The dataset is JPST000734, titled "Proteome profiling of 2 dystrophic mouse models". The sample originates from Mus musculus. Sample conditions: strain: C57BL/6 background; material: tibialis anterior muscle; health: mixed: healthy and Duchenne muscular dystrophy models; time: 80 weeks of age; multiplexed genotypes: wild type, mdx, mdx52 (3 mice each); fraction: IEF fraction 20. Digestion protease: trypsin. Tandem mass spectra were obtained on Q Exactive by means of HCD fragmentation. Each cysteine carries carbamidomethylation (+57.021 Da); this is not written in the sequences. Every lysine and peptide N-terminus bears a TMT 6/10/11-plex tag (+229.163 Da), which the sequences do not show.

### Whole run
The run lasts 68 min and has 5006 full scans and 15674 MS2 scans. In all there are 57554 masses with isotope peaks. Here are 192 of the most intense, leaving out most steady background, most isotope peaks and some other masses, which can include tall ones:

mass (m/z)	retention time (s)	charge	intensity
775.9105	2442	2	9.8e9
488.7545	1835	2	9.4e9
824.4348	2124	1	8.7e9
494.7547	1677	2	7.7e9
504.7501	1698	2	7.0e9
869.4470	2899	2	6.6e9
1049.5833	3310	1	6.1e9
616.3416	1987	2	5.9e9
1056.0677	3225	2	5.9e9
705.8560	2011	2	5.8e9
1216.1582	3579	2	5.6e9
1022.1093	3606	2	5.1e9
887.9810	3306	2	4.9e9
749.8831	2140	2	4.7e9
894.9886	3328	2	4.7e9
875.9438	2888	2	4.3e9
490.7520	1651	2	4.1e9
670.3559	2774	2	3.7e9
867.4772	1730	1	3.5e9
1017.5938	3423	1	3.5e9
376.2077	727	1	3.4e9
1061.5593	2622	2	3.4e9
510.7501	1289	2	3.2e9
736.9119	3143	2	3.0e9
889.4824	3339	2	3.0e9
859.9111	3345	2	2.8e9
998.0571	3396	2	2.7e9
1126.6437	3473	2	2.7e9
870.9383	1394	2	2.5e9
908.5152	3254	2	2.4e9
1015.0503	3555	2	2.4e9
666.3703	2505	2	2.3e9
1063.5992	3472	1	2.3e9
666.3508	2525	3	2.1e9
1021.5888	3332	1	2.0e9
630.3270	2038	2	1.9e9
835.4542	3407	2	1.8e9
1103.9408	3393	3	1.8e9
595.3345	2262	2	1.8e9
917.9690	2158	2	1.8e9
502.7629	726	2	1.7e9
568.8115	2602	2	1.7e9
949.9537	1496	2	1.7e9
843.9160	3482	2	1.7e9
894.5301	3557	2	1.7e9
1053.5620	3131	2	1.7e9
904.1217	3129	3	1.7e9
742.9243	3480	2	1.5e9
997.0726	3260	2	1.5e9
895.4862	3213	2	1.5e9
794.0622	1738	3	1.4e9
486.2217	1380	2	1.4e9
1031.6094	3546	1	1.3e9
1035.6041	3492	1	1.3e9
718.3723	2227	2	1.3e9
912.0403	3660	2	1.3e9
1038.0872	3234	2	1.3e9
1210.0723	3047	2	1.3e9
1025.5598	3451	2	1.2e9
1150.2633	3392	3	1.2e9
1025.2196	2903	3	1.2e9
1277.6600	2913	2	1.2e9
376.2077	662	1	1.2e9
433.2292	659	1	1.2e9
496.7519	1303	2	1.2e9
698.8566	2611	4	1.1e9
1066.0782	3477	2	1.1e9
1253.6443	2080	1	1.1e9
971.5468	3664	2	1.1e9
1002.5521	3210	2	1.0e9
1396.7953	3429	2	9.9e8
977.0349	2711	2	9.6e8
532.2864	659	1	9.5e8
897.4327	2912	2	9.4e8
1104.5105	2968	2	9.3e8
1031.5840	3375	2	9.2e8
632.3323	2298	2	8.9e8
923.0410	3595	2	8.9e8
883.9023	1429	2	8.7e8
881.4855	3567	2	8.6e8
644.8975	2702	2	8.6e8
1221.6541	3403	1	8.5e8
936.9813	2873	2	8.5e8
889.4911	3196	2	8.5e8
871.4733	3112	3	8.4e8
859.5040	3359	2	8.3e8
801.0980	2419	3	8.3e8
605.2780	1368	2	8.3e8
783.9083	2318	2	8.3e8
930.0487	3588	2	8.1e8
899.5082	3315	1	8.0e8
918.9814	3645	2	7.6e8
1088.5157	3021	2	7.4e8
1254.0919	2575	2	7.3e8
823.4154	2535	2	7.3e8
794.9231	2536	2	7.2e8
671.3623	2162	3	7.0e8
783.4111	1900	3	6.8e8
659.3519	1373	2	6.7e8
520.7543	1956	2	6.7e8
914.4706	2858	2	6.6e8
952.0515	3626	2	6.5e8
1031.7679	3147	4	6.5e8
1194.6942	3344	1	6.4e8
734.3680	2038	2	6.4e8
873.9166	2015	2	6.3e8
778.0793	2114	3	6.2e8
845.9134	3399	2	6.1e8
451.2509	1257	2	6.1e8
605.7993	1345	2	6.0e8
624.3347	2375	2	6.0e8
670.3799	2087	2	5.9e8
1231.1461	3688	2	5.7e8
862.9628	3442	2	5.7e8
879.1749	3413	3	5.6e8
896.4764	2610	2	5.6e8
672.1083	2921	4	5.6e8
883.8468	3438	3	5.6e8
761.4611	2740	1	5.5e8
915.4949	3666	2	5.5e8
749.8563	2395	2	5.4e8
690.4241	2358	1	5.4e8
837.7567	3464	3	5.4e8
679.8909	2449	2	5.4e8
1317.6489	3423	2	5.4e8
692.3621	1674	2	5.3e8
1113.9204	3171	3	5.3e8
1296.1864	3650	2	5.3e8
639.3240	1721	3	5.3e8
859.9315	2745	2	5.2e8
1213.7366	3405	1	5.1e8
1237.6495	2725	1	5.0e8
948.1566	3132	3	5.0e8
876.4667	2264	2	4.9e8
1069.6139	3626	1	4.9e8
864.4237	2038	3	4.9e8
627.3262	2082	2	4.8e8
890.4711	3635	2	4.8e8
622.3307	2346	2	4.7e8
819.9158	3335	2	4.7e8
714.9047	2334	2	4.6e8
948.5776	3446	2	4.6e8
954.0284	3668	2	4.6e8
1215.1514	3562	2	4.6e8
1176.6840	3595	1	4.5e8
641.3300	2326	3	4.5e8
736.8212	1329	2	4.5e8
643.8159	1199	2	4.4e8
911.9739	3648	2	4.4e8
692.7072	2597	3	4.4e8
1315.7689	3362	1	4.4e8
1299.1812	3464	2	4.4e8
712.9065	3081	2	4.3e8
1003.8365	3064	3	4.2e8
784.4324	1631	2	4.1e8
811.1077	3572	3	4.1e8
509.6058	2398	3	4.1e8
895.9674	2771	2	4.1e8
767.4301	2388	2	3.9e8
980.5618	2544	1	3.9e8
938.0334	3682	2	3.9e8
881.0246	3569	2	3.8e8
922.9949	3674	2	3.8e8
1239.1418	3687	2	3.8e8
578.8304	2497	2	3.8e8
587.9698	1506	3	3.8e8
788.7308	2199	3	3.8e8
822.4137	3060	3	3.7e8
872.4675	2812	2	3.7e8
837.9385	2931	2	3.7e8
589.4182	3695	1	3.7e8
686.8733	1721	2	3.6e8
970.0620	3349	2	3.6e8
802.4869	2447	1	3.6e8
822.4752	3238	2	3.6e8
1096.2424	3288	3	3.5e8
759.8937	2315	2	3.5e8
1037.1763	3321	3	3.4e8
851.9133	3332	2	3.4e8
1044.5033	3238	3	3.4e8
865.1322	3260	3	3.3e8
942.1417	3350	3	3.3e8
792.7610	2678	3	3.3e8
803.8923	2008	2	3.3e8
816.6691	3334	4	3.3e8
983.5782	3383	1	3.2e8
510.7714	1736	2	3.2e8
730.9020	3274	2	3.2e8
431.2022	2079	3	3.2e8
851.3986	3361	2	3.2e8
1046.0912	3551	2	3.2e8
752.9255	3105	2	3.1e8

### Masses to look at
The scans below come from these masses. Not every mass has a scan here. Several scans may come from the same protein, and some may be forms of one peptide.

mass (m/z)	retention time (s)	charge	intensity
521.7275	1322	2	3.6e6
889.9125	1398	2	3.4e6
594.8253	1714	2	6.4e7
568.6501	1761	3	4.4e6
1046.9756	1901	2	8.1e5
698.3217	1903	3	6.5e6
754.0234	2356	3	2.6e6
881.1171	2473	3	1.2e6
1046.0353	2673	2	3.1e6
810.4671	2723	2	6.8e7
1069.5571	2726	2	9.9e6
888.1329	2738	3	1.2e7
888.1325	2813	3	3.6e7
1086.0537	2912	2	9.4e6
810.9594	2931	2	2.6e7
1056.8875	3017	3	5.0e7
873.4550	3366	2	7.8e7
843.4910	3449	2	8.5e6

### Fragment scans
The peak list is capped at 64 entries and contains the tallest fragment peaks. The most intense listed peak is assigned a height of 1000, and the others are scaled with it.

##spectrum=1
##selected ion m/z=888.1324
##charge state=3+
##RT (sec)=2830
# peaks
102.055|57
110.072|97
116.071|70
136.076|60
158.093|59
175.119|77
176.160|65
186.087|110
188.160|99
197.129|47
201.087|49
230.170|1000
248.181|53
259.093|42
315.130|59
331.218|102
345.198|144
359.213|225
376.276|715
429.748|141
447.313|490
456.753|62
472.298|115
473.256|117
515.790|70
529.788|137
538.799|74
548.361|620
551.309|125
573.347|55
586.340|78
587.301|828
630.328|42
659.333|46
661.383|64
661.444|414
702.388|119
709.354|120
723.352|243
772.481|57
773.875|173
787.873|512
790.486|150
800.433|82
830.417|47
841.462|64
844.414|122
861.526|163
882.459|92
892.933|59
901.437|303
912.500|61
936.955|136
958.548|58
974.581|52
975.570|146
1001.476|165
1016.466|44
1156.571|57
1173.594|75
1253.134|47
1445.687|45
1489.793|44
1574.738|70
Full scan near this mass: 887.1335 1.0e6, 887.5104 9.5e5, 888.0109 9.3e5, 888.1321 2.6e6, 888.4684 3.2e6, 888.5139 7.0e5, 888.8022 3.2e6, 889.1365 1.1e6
Peak annotations: 102.055 is imm E | 158.093 is int(NA-CO) | 186.087 is int(NA) | 201.087 is int(AE) | 230.170 is cleaved tag | 259.093 is int(DE(me)) | 315.130 is int(NAE) | 331.218 is a1 | 359.213 is b1 | 376.276 is y1 | 429.748 is b5(2+) | 447.313 is y2 | 456.753 is b6-NH3(2+) | 472.298 is b2 | 529.788 is b7(2+) | 548.361 is y3 | 573.347 is b3 | 587.301 is b8(2+) | 661.444 is y4 | 702.388 is b4 | 723.352 is b10(2+) | 772.481 is y5-H2O | 787.873 is b11(2+) | 790.486 is y5 | 841.462 is b5-NH3 | 844.414 is b12(2+) | 861.526 is y6 | 882.459 is p-NH3(3+) | 901.437 is b13(2+) | 912.500 is b6-NH3 | 936.955 is b14(2+) | 958.548 is y7-NH3 | 975.570 is y7 | 1001.476 is b15(2+) | 1156.571 is b8-NH3 | 1173.594 is b8 | 1445.687 is b10 | 1489.793 is y11 | 1574.738 is b11
Proposed peptide: ELTERAEDE(me)EEINAELTAK, 45% / ELTERAEDEE(me)EINAELTAK, 45%
The peaks do not settle the modification site.
From: Myosin-4 (Myh4, Q5SX39)

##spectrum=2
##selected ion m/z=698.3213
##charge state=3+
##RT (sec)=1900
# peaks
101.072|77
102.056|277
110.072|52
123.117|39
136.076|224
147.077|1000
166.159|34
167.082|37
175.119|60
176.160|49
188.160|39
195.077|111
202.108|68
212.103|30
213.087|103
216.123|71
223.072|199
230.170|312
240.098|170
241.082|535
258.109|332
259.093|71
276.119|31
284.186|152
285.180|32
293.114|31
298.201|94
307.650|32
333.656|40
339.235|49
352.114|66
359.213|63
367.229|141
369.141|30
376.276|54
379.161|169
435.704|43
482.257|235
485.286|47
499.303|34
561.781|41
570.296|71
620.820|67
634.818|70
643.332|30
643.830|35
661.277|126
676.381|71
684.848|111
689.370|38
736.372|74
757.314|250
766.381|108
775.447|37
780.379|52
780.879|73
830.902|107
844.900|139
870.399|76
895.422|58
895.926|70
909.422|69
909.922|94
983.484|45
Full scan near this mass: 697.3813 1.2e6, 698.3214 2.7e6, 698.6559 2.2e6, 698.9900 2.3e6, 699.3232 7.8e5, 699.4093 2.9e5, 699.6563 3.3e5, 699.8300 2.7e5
Peak annotations: 101.072 is imm Q | 102.056 is imm E | 110.072 is imm H | 136.076 is imm Y | 147.077 is y1 | 230.170 is cleaved tag | 258.109 is y2-H2O | 259.093 is y2-NH3 | 276.119 is y2 | 293.114 is int(YE) | 339.235 is a1 | 367.229 is b1 | 379.161 is b4(2+) | 435.704 is b5(2+) | 482.257 is b2 | 561.781 is b7-NH3(2+) | 570.296 is b7(2+) | 634.818 is b8(2+) | 757.314 is b4 | 780.379 is b10(2+) | 780.879 is b10(2+) isotope | 844.900 is b11(2+) | 870.399 is b5 | 909.422 is b12(2+) | 909.922 is b12(2+) isotope | 983.484 is b6
Proposed peptide: HDCDLLREQYEEEQ, 99%
From: Myosin-4 (Myh4, Q5SX39) (or a close relative)

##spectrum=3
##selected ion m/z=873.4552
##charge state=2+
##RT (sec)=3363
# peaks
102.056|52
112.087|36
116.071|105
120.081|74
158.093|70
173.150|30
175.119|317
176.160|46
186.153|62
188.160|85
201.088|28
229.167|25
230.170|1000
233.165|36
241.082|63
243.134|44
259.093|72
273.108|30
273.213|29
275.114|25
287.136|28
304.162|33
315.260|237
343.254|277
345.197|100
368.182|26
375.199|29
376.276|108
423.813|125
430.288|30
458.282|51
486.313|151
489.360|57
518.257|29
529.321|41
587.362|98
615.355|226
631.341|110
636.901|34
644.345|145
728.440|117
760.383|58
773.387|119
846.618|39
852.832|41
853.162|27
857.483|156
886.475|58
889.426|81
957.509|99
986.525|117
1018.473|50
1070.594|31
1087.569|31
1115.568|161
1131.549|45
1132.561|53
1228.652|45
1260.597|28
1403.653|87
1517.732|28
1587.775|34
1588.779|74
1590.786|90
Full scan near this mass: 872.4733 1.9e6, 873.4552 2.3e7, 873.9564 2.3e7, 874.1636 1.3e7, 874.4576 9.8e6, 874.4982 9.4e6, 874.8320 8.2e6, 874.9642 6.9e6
Peak annotations: 102.056 is imm E | 112.087 is imm R-NH3 | 158.093 is y1-NH3 | 175.119 is y1 | 201.088 is int(AE) | 230.170 is cleaved tag | 241.082 is int(EE-H2O) | 243.134 is int(EL) | 259.093 is int(EE) | 273.108 is int(E(me)E) | 287.136 is y2-NH3 | 304.162 is y2 | 315.260 is a1 | 343.254 is b1 | 375.199 is y3 | 486.313 is b2 | 518.257 is y4 | 587.362 is a3 | 615.355 is b3 | 631.341 is y5 | 728.440 is b4 | 760.383 is y6 | 857.483 is b5 | 889.426 is y7 | 986.525 is b6 | 1018.473 is y8 | 1087.569 is a7 | 1115.568 is b7 | 1131.549 is y9 | 1132.561 is y9 isotope | 1228.652 is b8 | 1260.597 is y10 | 1403.653 is y11
Proposed peptide: IE(me)ELEEEIE(me)AER, 45% / IE(me)ELEEELE(me)AER, 45%
I/L variants: identical fragment masses.
From: Myosin-4 (Myh4, Q5SX39) (or a close relative)

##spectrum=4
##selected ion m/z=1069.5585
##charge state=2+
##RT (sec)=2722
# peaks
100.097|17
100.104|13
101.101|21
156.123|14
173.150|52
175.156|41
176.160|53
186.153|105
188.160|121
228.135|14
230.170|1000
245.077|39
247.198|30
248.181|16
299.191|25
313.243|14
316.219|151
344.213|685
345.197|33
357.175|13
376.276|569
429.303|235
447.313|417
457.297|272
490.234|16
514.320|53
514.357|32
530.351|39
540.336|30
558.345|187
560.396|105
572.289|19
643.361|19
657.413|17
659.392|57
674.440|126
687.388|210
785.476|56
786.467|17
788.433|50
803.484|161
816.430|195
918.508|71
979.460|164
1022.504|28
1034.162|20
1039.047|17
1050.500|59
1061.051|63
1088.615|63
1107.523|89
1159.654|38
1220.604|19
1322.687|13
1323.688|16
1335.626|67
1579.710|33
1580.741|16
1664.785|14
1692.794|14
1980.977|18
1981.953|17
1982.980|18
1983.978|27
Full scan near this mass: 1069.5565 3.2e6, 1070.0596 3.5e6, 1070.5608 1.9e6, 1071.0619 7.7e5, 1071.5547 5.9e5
Peak annotations: 228.135 is int(NI) | 230.170 is cleaved tag | 245.077 is int(DE) | 316.219 is a1 | 344.213 is b1 | 357.175 is int(ENI) | 376.276 is y1 | 429.303 is a2 | 447.313 is y2 | 457.297 is b2 | 530.351 is a3 | 540.336 is b3-H2O | 558.345 is b3 | 560.396 is y3 | 657.413 is y4-NH3 | 659.392 is a4 | 674.440 is y4 | 687.388 is b4 | 785.476 is y5-H2O | 788.433 is a5 | 803.484 is y5 | 816.430 is b5 | 918.508 is y6 | 979.460 is b6 | 1022.504 is a7 | 1050.500 is b7 | 1061.051 is p-NH3(2+) | 1088.615 is y8 | 1107.523 is b8 | 1159.654 is y9 | 1220.604 is b9 | 1322.687 is y10 | 1323.688 is y10 isotope | 1335.626 is b10 | 1664.785 is y13-NH3
Proposed peptide: NLTEEM(diox)AGLDENIAK, 90%
From: Myosin-4 (Myh4, Q5SX39) (or a close relative)

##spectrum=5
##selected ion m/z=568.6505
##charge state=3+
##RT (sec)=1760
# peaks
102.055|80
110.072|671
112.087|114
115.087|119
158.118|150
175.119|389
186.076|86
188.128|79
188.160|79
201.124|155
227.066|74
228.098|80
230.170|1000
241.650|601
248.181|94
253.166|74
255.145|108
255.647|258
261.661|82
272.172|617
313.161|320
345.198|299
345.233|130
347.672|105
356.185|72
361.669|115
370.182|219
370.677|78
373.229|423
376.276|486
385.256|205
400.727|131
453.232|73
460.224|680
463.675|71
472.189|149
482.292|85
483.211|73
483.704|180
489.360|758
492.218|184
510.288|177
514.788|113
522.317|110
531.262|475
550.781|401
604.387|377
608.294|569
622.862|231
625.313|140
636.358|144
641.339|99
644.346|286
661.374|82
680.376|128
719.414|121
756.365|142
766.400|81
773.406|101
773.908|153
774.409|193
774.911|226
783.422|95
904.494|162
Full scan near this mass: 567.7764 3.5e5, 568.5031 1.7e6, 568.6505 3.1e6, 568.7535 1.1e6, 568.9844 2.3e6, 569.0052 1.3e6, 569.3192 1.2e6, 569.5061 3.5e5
Peak annotations: 112.087 is imm R-NH3 | 230.170 is cleaved tag | 345.198 is b1 | 376.276 is y1 | 400.727 is b5(2+) | 460.224 is b2 | 489.360 is y2 | 531.262 is b3 | 550.781 is b8(2+) | 604.387 is y3 | 608.294 is b9(2+) | 622.862 is y9(2+) | 644.346 is b4 | 680.376 is y10(2+) | 719.414 is y4 | 783.422 is b5-NH3 | 904.494 is y6
Proposed peptide: DDALRGQDDLK, 99%
From: Myosin-4 (Myh4, Q5SX39)

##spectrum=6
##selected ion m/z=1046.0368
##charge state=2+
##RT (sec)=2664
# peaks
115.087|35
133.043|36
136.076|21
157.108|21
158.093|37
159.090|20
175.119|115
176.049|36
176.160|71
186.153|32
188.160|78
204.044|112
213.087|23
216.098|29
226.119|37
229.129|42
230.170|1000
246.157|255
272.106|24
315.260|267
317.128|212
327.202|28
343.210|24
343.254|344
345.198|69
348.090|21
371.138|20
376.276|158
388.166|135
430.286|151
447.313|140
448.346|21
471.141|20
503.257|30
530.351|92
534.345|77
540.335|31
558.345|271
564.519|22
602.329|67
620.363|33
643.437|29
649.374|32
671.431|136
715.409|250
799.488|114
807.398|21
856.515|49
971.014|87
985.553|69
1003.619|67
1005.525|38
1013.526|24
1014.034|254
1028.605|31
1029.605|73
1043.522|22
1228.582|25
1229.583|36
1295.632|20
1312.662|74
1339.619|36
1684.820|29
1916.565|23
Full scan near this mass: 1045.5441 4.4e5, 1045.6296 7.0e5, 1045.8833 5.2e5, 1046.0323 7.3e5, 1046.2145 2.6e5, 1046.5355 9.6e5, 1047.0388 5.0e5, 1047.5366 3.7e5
Peak annotations: 157.108 is y1-H2O | 158.093 is y1-NH3 | 175.119 is y1 | 216.098 is int(SQ) | 229.129 is y2-NH3 | 230.170 is cleaved tag | 246.157 is y2 | 315.260 is a1 | 343.254 is b1 | 430.286 is b2 | 503.257 is y4 | 530.351 is a3 | 540.335 is b3-H2O | 558.345 is b3 | 602.329 is y5 | 643.437 is a4 | 671.431 is b4 | 715.409 is y6 | 799.488 is b5 | 856.515 is b6 | 985.553 is b7 | 1014.034 is p-CH4SO(2+) | 1228.582 is y11-CH4SO | 1229.583 is y11-CH4SO isotope | 1312.662 is b10-CH4SO | 1684.820 is y15-CH4SO
Proposed peptide: ISQIQGEM(ox)EDIVQEAR, 99%
From: Myosin-4 (Myh4, Q5SX39) (or a close relative)

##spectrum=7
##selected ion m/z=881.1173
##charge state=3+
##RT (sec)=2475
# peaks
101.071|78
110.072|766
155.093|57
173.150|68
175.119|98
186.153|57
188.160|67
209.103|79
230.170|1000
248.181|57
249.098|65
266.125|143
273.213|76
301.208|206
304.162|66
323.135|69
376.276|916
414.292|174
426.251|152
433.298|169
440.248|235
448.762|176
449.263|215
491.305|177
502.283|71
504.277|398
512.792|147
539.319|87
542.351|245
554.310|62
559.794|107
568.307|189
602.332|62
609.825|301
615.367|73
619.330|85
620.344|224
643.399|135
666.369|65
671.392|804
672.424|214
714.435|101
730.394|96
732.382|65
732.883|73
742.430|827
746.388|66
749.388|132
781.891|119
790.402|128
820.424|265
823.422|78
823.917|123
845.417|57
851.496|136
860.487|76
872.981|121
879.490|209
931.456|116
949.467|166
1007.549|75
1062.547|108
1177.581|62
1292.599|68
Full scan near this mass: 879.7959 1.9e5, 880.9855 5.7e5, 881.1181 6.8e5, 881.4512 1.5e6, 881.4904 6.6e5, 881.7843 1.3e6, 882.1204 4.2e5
Peak annotations: 101.071 is imm Q | 110.072 is imm H | 209.103 is int(AH) | 230.170 is cleaved tag | 266.125 is int(HQ) | 273.213 is a1 | 301.208 is b1 | 376.276 is y1 | 414.292 is b2 | 440.248 is b6(2+) | 491.305 is y2 | 504.277 is b7(2+) | 542.351 is b3 | 559.794 is b8-NH3(2+) | 568.307 is b8(2+) | 602.332 is y3-H2O | 609.825 is b9-H2O(2+) | 620.344 is y3 | 643.399 is a4 | 666.369 is b10-H2O(2+) | 671.392 is b4 | 714.435 is a5 | 732.883 is b11(2+) | 742.430 is b5 | 749.388 is y4 | 781.891 is b12-NH3(2+) | 790.402 is b12(2+) | 820.424 is y5 | 851.496 is a6 | 879.490 is b6 | 931.456 is y6-H2O | 949.467 is y6 | 1007.549 is b7 | 1062.547 is y7 | 1177.581 is y8 | 1292.599 is y9
Proposed peptide: ALQEAHQQTLDDLQ(deam)AEEDK, 99%
From: Myosin-4 (Myh4, Q5SX39) (or a close relative)

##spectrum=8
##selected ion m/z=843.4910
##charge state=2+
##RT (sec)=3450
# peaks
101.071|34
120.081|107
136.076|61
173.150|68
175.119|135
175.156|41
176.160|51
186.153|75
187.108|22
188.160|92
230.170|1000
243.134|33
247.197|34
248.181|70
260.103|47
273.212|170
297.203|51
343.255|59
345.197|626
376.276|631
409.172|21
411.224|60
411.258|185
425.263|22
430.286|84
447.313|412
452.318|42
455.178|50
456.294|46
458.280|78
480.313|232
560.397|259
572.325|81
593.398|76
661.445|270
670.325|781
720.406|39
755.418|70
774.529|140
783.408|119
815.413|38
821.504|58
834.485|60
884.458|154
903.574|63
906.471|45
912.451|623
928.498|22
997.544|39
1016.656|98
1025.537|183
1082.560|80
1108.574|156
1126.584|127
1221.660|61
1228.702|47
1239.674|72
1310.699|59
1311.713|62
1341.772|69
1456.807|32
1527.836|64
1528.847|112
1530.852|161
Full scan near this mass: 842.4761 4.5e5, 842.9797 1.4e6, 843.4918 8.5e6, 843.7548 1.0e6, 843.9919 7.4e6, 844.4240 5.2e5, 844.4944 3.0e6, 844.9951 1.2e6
Peak annotations: 230.170 is cleaved tag | 243.134 is int(LE) | 345.197 is b1 | 376.276 is y1 | 430.286 is a2 | 447.313 is y2 | 455.178 is int(DD(-h2o)LE) | 458.280 is b2 | 560.397 is y3 | 661.445 is y4 | 670.325 is b4 | 755.418 is a5 | 774.529 is y5 | 783.408 is b5 | 834.485 is p-H2O(2+) | 884.458 is a6 | 903.574 is y6 | 912.451 is b6 | 997.544 is a7 | 1016.656 is y7 | 1025.537 is b7 | 1108.574 is b8-H2O | 1126.584 is b8 | 1221.660 is b9-H2O | 1228.702 is y9 | 1239.674 is b9 | 1310.699 is b10 | 1311.713 is b10 isotope | 1341.772 is y10
Proposed peptide: DIDD(-h2o)LELTLAK, 45% / DID(-h2o)DLELTLAK, 45%
The peaks do not settle the modification site.
From: Myosin-4 (Myh4, Q5SX39) (or a close relative)

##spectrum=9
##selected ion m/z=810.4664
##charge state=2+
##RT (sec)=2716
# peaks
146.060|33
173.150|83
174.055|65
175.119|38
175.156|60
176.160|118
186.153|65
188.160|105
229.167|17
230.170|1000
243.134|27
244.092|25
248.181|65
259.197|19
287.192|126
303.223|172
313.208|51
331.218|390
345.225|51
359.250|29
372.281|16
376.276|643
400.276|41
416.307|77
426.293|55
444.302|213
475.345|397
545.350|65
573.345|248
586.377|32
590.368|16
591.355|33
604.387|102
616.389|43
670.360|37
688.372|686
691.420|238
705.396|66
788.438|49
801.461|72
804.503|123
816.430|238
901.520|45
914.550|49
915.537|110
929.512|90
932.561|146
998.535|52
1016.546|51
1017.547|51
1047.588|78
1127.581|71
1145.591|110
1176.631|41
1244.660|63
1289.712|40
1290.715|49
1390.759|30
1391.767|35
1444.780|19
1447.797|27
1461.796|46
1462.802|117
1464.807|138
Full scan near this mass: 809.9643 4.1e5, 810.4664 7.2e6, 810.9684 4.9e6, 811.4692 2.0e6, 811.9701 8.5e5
Peak annotations: 230.170 is cleaved tag | 243.134 is int(LE) | 244.092 is int(DQ) | 303.223 is a1 | 331.218 is b1 | 359.250 is y1-NH3 | 376.276 is y1 | 416.307 is a2 | 426.293 is b2-H2O | 444.302 is b2 | 475.345 is y2 | 545.350 is a3 | 573.345 is b3 | 586.377 is y3-H2O | 604.387 is y3 | 670.360 is b4-H2O | 688.372 is b4 | 691.420 is y4 | 788.438 is a5 | 801.461 is p-H2O(2+) | 804.503 is y5 | 816.430 is b5 | 901.520 is a6 | 914.550 is y6-H2O | 915.537 is y6-NH3 | 929.512 is b6 | 932.561 is y6 | 998.535 is b7-H2O | 1016.546 is b7 | 1017.547 is b7 isotope | 1047.588 is y7 | 1127.581 is b8-H2O | 1145.591 is b8 | 1176.631 is y8 | 1244.660 is b9 | 1289.712 is y9 | 1290.715 is y9 isotope
Proposed peptide: TLEDQLSEVK, 99%
From: Myosin-4 (Myh4, Q5SX39)

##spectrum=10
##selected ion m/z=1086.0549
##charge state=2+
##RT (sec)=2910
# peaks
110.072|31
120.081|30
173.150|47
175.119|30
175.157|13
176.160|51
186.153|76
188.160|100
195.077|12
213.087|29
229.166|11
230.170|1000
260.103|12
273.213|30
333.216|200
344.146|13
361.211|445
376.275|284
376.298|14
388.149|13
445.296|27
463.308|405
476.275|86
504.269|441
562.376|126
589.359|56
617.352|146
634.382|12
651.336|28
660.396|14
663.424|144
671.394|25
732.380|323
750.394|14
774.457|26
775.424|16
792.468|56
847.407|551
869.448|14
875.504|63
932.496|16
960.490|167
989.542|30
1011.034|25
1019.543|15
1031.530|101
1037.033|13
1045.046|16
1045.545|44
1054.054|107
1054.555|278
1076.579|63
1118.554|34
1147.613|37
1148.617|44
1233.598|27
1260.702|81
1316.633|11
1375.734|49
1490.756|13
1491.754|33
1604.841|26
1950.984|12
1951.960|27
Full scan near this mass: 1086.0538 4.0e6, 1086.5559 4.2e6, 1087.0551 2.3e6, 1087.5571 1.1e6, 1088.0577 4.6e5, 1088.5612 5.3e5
Peak annotations: 230.170 is cleaved tag | 333.216 is a1 | 344.146 is int(IDD) | 361.211 is b1 | 376.275 is y1 | 445.296 is y2-H2O | 463.308 is y2 | 476.275 is a2 | 504.269 is b2 | 562.376 is y3 | 589.359 is a3 | 617.352 is b3 | 663.424 is y4 | 732.380 is b4 | 774.457 is y5-H2O | 792.468 is y5 | 847.407 is b5 | 875.504 is y6-CH4SO | 932.496 is a6 | 960.490 is b6 | 989.542 is y7-CH4SO | 1031.530 is b7 | 1054.054 is p-CH4SO(2+) | 1076.579 is y8-CH4SO | 1118.554 is b8 | 1147.613 is y9-CH4SO | 1148.617 is y9-CH4SO isotope | 1260.702 is y10-CH4SO | 1375.734 is y11-CH4SO | 1490.756 is y12-CH4SO
Proposed peptide: ME(me)IDDLASNM(ox)ETVSK, 90%
From: Myosin-4 (Myh4, Q5SX39)

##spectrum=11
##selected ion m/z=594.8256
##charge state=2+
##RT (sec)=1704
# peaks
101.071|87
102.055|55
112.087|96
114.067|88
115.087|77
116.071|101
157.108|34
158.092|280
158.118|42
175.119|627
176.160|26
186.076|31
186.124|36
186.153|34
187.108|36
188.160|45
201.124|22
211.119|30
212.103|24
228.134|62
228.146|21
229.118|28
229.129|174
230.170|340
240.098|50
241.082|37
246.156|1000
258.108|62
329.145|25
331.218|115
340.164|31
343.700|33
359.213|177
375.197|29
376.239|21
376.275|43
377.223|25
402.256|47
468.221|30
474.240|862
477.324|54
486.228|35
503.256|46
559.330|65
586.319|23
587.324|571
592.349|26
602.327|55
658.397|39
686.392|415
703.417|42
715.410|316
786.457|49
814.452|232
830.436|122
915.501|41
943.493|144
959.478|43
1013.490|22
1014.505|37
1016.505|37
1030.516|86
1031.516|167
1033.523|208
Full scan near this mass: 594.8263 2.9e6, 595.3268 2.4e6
Compared with scan 6, this peptide measures about 902.42 Da lighter. The peaks in common include that scan's y1, y2, y4, y5 and y6.
Peak annotations: 101.071 is imm Q | 102.055 is imm E | 112.087 is imm R-NH3 | 157.108 is y1-H2O | 158.092 is y1-NH3 | 175.119 is y1 | 201.124 is int(DI-CO) | 228.134 is int(VQ) | 228.146 is y2-H2O | 229.118 is int(DI) | 229.129 is y2-NH3 | 230.170 is cleaved tag | 240.098 is int(QE-H2O) | 246.156 is y2 | 258.108 is int(QE) | 329.145 is int(QEA) | 331.218 is a1 | 359.213 is b1 | 375.197 is y3 | 474.240 is b2 | 486.228 is y4-NH3 | 503.256 is y4 | 559.330 is a3 | 587.324 is b3 | 602.327 is y5 | 658.397 is a4 | 686.392 is b4 | 715.410 is y6 | 786.457 is a5 | 814.452 is b5 | 830.436 is y7 | 915.501 is a6 | 943.493 is b6
Proposed peptide: EDIVQEAR, 99%
From: Myosin-4 (Myh4, Q5SX39) (or a close relative)

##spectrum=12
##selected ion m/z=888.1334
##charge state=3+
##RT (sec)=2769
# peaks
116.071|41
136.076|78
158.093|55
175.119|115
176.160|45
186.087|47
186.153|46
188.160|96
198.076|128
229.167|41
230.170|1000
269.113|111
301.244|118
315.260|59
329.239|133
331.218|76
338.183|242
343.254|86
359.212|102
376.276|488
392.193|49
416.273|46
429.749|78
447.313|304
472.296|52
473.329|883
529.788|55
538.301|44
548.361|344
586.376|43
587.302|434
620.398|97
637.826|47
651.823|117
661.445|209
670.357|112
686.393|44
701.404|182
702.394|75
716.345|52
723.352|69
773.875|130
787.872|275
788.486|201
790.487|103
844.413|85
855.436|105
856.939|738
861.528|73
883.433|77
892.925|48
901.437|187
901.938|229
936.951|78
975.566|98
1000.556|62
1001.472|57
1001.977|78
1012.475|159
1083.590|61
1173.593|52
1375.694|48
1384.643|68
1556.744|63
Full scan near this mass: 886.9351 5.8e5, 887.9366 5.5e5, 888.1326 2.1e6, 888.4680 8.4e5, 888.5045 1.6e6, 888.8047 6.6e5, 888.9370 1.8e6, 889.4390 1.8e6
Peak annotations: 230.170 is cleaved tag | 331.218 is a1 | 359.212 is b1 | 376.276 is y1 | 429.749 is b5(2+) | 447.313 is y2 | 472.296 is b2 | 529.788 is b7(2+) | 548.361 is y3 | 587.302 is b8(2+) | 651.823 is b9(2+) | 661.445 is y4 | 702.394 is b4 | 723.352 is b10(2+) | 787.872 is b11(2+) | 790.487 is y5 | 844.413 is b12(2+) | 861.528 is y6 | 892.925 is b13-NH3(2+) | 901.437 is b13(2+) | 901.938 is b13(2+) isotope | 936.951 is b14(2+) | 975.566 is y7 | 1001.472 is b15(2+) | 1001.977 is b15(2+) isotope | 1173.593 is b8
Proposed peptide: ELTERAEDEE(me)EINAELTAK, 45% / ELTERAEDEEE(me)INAELTAK, 40%
The peaks do not settle the modification site.
From: Myosin-4 (Myh4, Q5SX39)

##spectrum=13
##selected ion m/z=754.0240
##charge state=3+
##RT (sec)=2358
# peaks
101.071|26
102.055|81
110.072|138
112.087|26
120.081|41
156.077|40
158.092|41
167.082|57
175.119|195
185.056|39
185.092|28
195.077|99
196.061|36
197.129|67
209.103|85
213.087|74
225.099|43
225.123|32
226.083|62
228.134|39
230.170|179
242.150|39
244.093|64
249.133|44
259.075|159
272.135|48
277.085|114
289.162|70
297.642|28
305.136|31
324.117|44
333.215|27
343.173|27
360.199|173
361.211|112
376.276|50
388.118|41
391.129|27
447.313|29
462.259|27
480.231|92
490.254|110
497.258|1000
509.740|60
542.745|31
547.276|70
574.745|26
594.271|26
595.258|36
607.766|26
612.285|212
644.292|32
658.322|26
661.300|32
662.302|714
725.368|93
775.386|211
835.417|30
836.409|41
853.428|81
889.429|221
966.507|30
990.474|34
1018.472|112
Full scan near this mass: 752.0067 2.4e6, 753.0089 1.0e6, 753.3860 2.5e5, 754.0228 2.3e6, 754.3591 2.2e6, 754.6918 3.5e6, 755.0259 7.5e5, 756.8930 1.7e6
Peak annotations: 101.071 is imm Q | 102.055 is imm E | 110.072 is imm H | 112.087 is imm R-NH3 | 158.092 is y1-NH3 | 175.119 is y1 | 209.103 is int(HA) | 226.083 is int(NE-H2O) | 228.134 is int(LN) | 230.170 is cleaved tag | 242.150 is int(IQ) | 244.093 is int(NE) | 249.133 is y4(2+) | 259.075 is int(EM(ox)-H2O) | 272.135 is y2-NH3 | 277.085 is int(EM(ox)) | 289.162 is y2 | 333.215 is a1 | 343.173 is y3-NH3 | 360.199 is y3 | 361.211 is b1 | 391.129 is int(NEM(ox)) | 462.259 is a2 | 480.231 is y4-NH3 | 490.254 is b2 | 497.258 is y4 | 547.276 is b3 | 595.258 is y5-NH3 | 612.285 is y5 | 644.292 is b4-H2O | 662.302 is b4 | 725.368 is y6 | 775.386 is b5 | 836.409 is y7-NH3 | 853.428 is y7 | 889.429 is b6 | 966.507 is y8 | 990.474 is a7 | 1018.472 is b7
Proposed peptide: MEGDLNEM(ox)EIQLN(deam)HANR, 99%
From: Myosin-4 (Myh4, Q5SX39) (or a close relative)

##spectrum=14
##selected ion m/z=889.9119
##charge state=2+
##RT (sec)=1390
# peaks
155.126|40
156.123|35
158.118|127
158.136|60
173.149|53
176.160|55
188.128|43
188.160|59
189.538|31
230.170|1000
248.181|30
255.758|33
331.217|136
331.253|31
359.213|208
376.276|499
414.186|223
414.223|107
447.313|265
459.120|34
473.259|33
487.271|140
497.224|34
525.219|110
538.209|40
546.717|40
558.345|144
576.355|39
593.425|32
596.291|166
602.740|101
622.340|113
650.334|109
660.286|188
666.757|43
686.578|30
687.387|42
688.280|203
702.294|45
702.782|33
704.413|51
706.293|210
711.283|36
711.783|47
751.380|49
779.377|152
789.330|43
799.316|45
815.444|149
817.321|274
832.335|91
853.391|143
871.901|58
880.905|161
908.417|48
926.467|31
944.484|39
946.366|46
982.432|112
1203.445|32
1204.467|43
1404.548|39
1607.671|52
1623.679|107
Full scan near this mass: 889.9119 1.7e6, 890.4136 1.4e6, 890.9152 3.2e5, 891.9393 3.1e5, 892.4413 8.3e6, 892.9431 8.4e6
Peak annotations: 230.170 is cleaved tag | 331.217 is a1 | 359.213 is b1 | 376.276 is y1 | 447.313 is y2 | 459.120 is int(QYE(ca)) | 487.271 is b2 | 558.345 is y3-H2O | 576.355 is y3 | 622.340 is a3 | 650.334 is b3 | 687.387 is y4-NH3 | 702.294 is y9-NH3(2+) | 704.413 is y4 | 789.330 is a4 | 799.316 is b4-H2O | 815.444 is y5-H2O | 817.321 is b4 | 880.905 is p-H2O(2+) | 944.484 is y6-H2O | 946.366 is b5
Proposed peptide: EQYEEEQEAK with a calcium ion in place of two protons (+37.947 Da); the site is not settled, 90%
From: Myosin-4 (Myh4, Q5SX39) (or a close relative)

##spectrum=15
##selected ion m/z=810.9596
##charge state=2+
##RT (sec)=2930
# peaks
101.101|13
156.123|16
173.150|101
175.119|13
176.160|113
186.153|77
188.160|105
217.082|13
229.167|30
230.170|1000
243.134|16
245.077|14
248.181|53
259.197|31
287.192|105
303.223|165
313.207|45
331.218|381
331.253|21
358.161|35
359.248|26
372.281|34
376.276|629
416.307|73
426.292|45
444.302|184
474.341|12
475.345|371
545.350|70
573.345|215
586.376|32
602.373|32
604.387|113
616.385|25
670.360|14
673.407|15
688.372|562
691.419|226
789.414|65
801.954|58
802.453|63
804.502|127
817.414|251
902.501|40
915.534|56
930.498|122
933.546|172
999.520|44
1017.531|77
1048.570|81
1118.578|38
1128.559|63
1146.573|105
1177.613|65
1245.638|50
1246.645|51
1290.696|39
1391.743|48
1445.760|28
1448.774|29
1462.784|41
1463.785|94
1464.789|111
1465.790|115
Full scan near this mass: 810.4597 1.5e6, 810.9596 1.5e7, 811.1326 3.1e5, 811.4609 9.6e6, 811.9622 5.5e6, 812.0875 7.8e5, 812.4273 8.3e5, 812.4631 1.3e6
Against scan 9, this peptide measures about 0.99 Da heavier. Recurring here: scan 9's b2, b3, b4, y1, y2, y3, y4 and y5. Moved by the same mass: that scan's b5 to 817.414, b6 to 930.498, b7 to 1017.531, b8 to 1146.573, b9 to 1245.638.
Peak annotations: 217.082 is int(SE) | 230.170 is cleaved tag | 243.134 is int(LE) | 245.077 is int(ED) | 303.223 is a1 | 331.218 is b1 | 358.161 is int(LED) | 359.248 is y1-NH3 | 376.276 is y1 | 416.307 is a2 | 426.292 is b2-H2O | 444.302 is b2 | 475.345 is y2 | 545.350 is a3 | 573.345 is b3 | 586.376 is y3-H2O | 604.387 is y3 | 670.360 is b4-H2O | 673.407 is y4-H2O | 688.372 is b4 | 691.419 is y4 | 789.414 is a5 | 801.954 is p-H2O(2+) | 802.453 is p-NH3(2+) | 804.502 is y5 | 817.414 is b5 | 902.501 is a6 | 915.534 is y6-H2O | 930.498 is b6 | 933.546 is y6 | 999.520 is b7-H2O | 1017.531 is b7 | 1048.570 is y7 | 1118.578 is a8 | 1128.559 is b8-H2O | 1146.573 is b8 | 1177.613 is y8 | 1245.638 is b9 | 1246.645 is b9 isotope | 1290.696 is y9
Proposed peptide: TLEDQ(deam)LSEVK, 99%
From: Myosin-4 (Myh4, Q5SX39)

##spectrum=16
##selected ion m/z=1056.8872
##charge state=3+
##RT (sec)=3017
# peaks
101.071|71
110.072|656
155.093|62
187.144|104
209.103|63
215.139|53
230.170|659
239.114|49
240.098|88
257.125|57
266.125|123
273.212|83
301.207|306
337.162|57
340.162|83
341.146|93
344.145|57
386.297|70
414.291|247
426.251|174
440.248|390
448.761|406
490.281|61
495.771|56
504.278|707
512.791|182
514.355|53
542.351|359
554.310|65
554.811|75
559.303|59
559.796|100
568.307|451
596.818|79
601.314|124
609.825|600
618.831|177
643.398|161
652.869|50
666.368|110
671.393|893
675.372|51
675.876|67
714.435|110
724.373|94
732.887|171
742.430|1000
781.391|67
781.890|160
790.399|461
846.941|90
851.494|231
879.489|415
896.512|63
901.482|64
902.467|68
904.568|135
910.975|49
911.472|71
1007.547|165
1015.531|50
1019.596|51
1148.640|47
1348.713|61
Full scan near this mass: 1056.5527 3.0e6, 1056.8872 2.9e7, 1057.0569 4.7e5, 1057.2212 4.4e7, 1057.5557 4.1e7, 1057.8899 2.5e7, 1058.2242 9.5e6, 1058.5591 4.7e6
Relative to scan 7, this peptide measures about 527.31 Da heavier. Recurring here: that scan's b5, b6, b6(2+), b7, b7(2+), b8(2+), b11(2+) and b12(2+).
Peak annotations: 101.071 is imm Q | 110.072 is imm H | 209.103 is int(AH) | 215.139 is y2-H2O | 230.170 is cleaved tag | 257.125 is int(QQ) | 266.125 is int(HQ) | 273.212 is a1 | 301.207 is b1 | 337.162 is int(AHQ) | 344.145 is int(LDD) | 386.297 is a2 | 414.291 is b2 | 440.248 is b6(2+) | 504.278 is b7(2+) | 514.355 is a3 | 542.351 is b3 | 559.303 is b8-H2O(2+) | 559.796 is b8-NH3(2+) | 568.307 is b8(2+) | 609.825 is b9-H2O(2+) | 618.831 is b9(2+) | 643.398 is a4 | 666.368 is b10-H2O(2+) | 671.393 is b4 | 675.372 is b10(2+) | 675.876 is b10(2+) isotope | 714.435 is a5 | 724.373 is b11-NH3(2+) | 732.887 is b11(2+) | 742.430 is b5 | 781.391 is b12-H2O(2+) | 781.890 is b12-NH3(2+) | 790.399 is b12(2+) | 846.941 is b13(2+) | 851.494 is a6 | 879.489 is b6 | 904.568 is y6 | 910.975 is b14(2+) | 911.472 is b14(2+) isotope | 1007.547 is b7 | 1019.596 is y7 | 1148.640 is y8 | 1348.713 is y10
Proposed peptide: ALQEAHQQTLDDLQAEEDKVNTLT, 99%
From: Myosin-4 (Myh4, Q5SX39) (or a close relative)

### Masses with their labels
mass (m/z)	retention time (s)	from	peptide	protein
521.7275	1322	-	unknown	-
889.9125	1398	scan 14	EQYEEEQEAK plus a calcium ion in place of two protons (+37.947 Da), site not determined	Myh4 (or a close relative)
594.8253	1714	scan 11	EDIVQEAR	Myh4 (or a close relative)
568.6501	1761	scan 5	DDALRGQDDLK	Myh4
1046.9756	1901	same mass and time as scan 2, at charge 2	HDCDLLREQYEEEQ	Myh4 (or a close relative)
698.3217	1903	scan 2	HDCDLLREQYEEEQ	Myh4 (or a close relative)
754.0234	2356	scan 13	MEGDLNEM(ox)EIQLN(deam)HANR	Myh4 (or a close relative)
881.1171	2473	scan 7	ALQEAHQQTLDDLQ(deam)AEEDK	Myh4 (or a close relative)
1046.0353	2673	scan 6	ISQIQGEM(ox)EDIVQEAR	Myh4 (or a close relative)
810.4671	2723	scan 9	TLEDQLSEVK	Myh4
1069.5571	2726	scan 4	NLTEEM(diox)AGLDENIAK	Myh4 (or a close relative)
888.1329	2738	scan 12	ELTERAEDEE(me)EINAELTAK (site uncertain)	Myh4
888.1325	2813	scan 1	ELTERAEDE(me)EEINAELTAK (site uncertain)	Myh4
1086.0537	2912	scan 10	ME(me)IDDLASNM(ox)ETVSK	Myh4
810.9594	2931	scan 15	TLEDQ(deam)LSEVK	Myh4
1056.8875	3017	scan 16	ALQEAHQQTLDDLQAEEDKVNTLT	Myh4 (or a close relative)
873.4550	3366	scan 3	IE(me)ELEEEIE(me)AER (I or L uncertain)	Myh4 (or a close relative)
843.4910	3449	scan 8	DIDD(-h2o)LELTLAK (site uncertain)	Myh4 (or a close relative)

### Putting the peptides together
- Scans 1, 2, 3, 4, 5, 6, 7, 8, 9, 10, 11, 12, 13, 14, 15 and 16: 14 peptides of Myosin-4 (Myh4, Q5SX39). These scans cover residues 925-943, 957-967, 981-995, 1002-1025, 1119-1130, 1230-1244, 1255-1264, 1342-1358, 1622-1638, 1662-1672 and 1738-1753 of its 1939 residues. 10 of the peptides could also come from a close relative.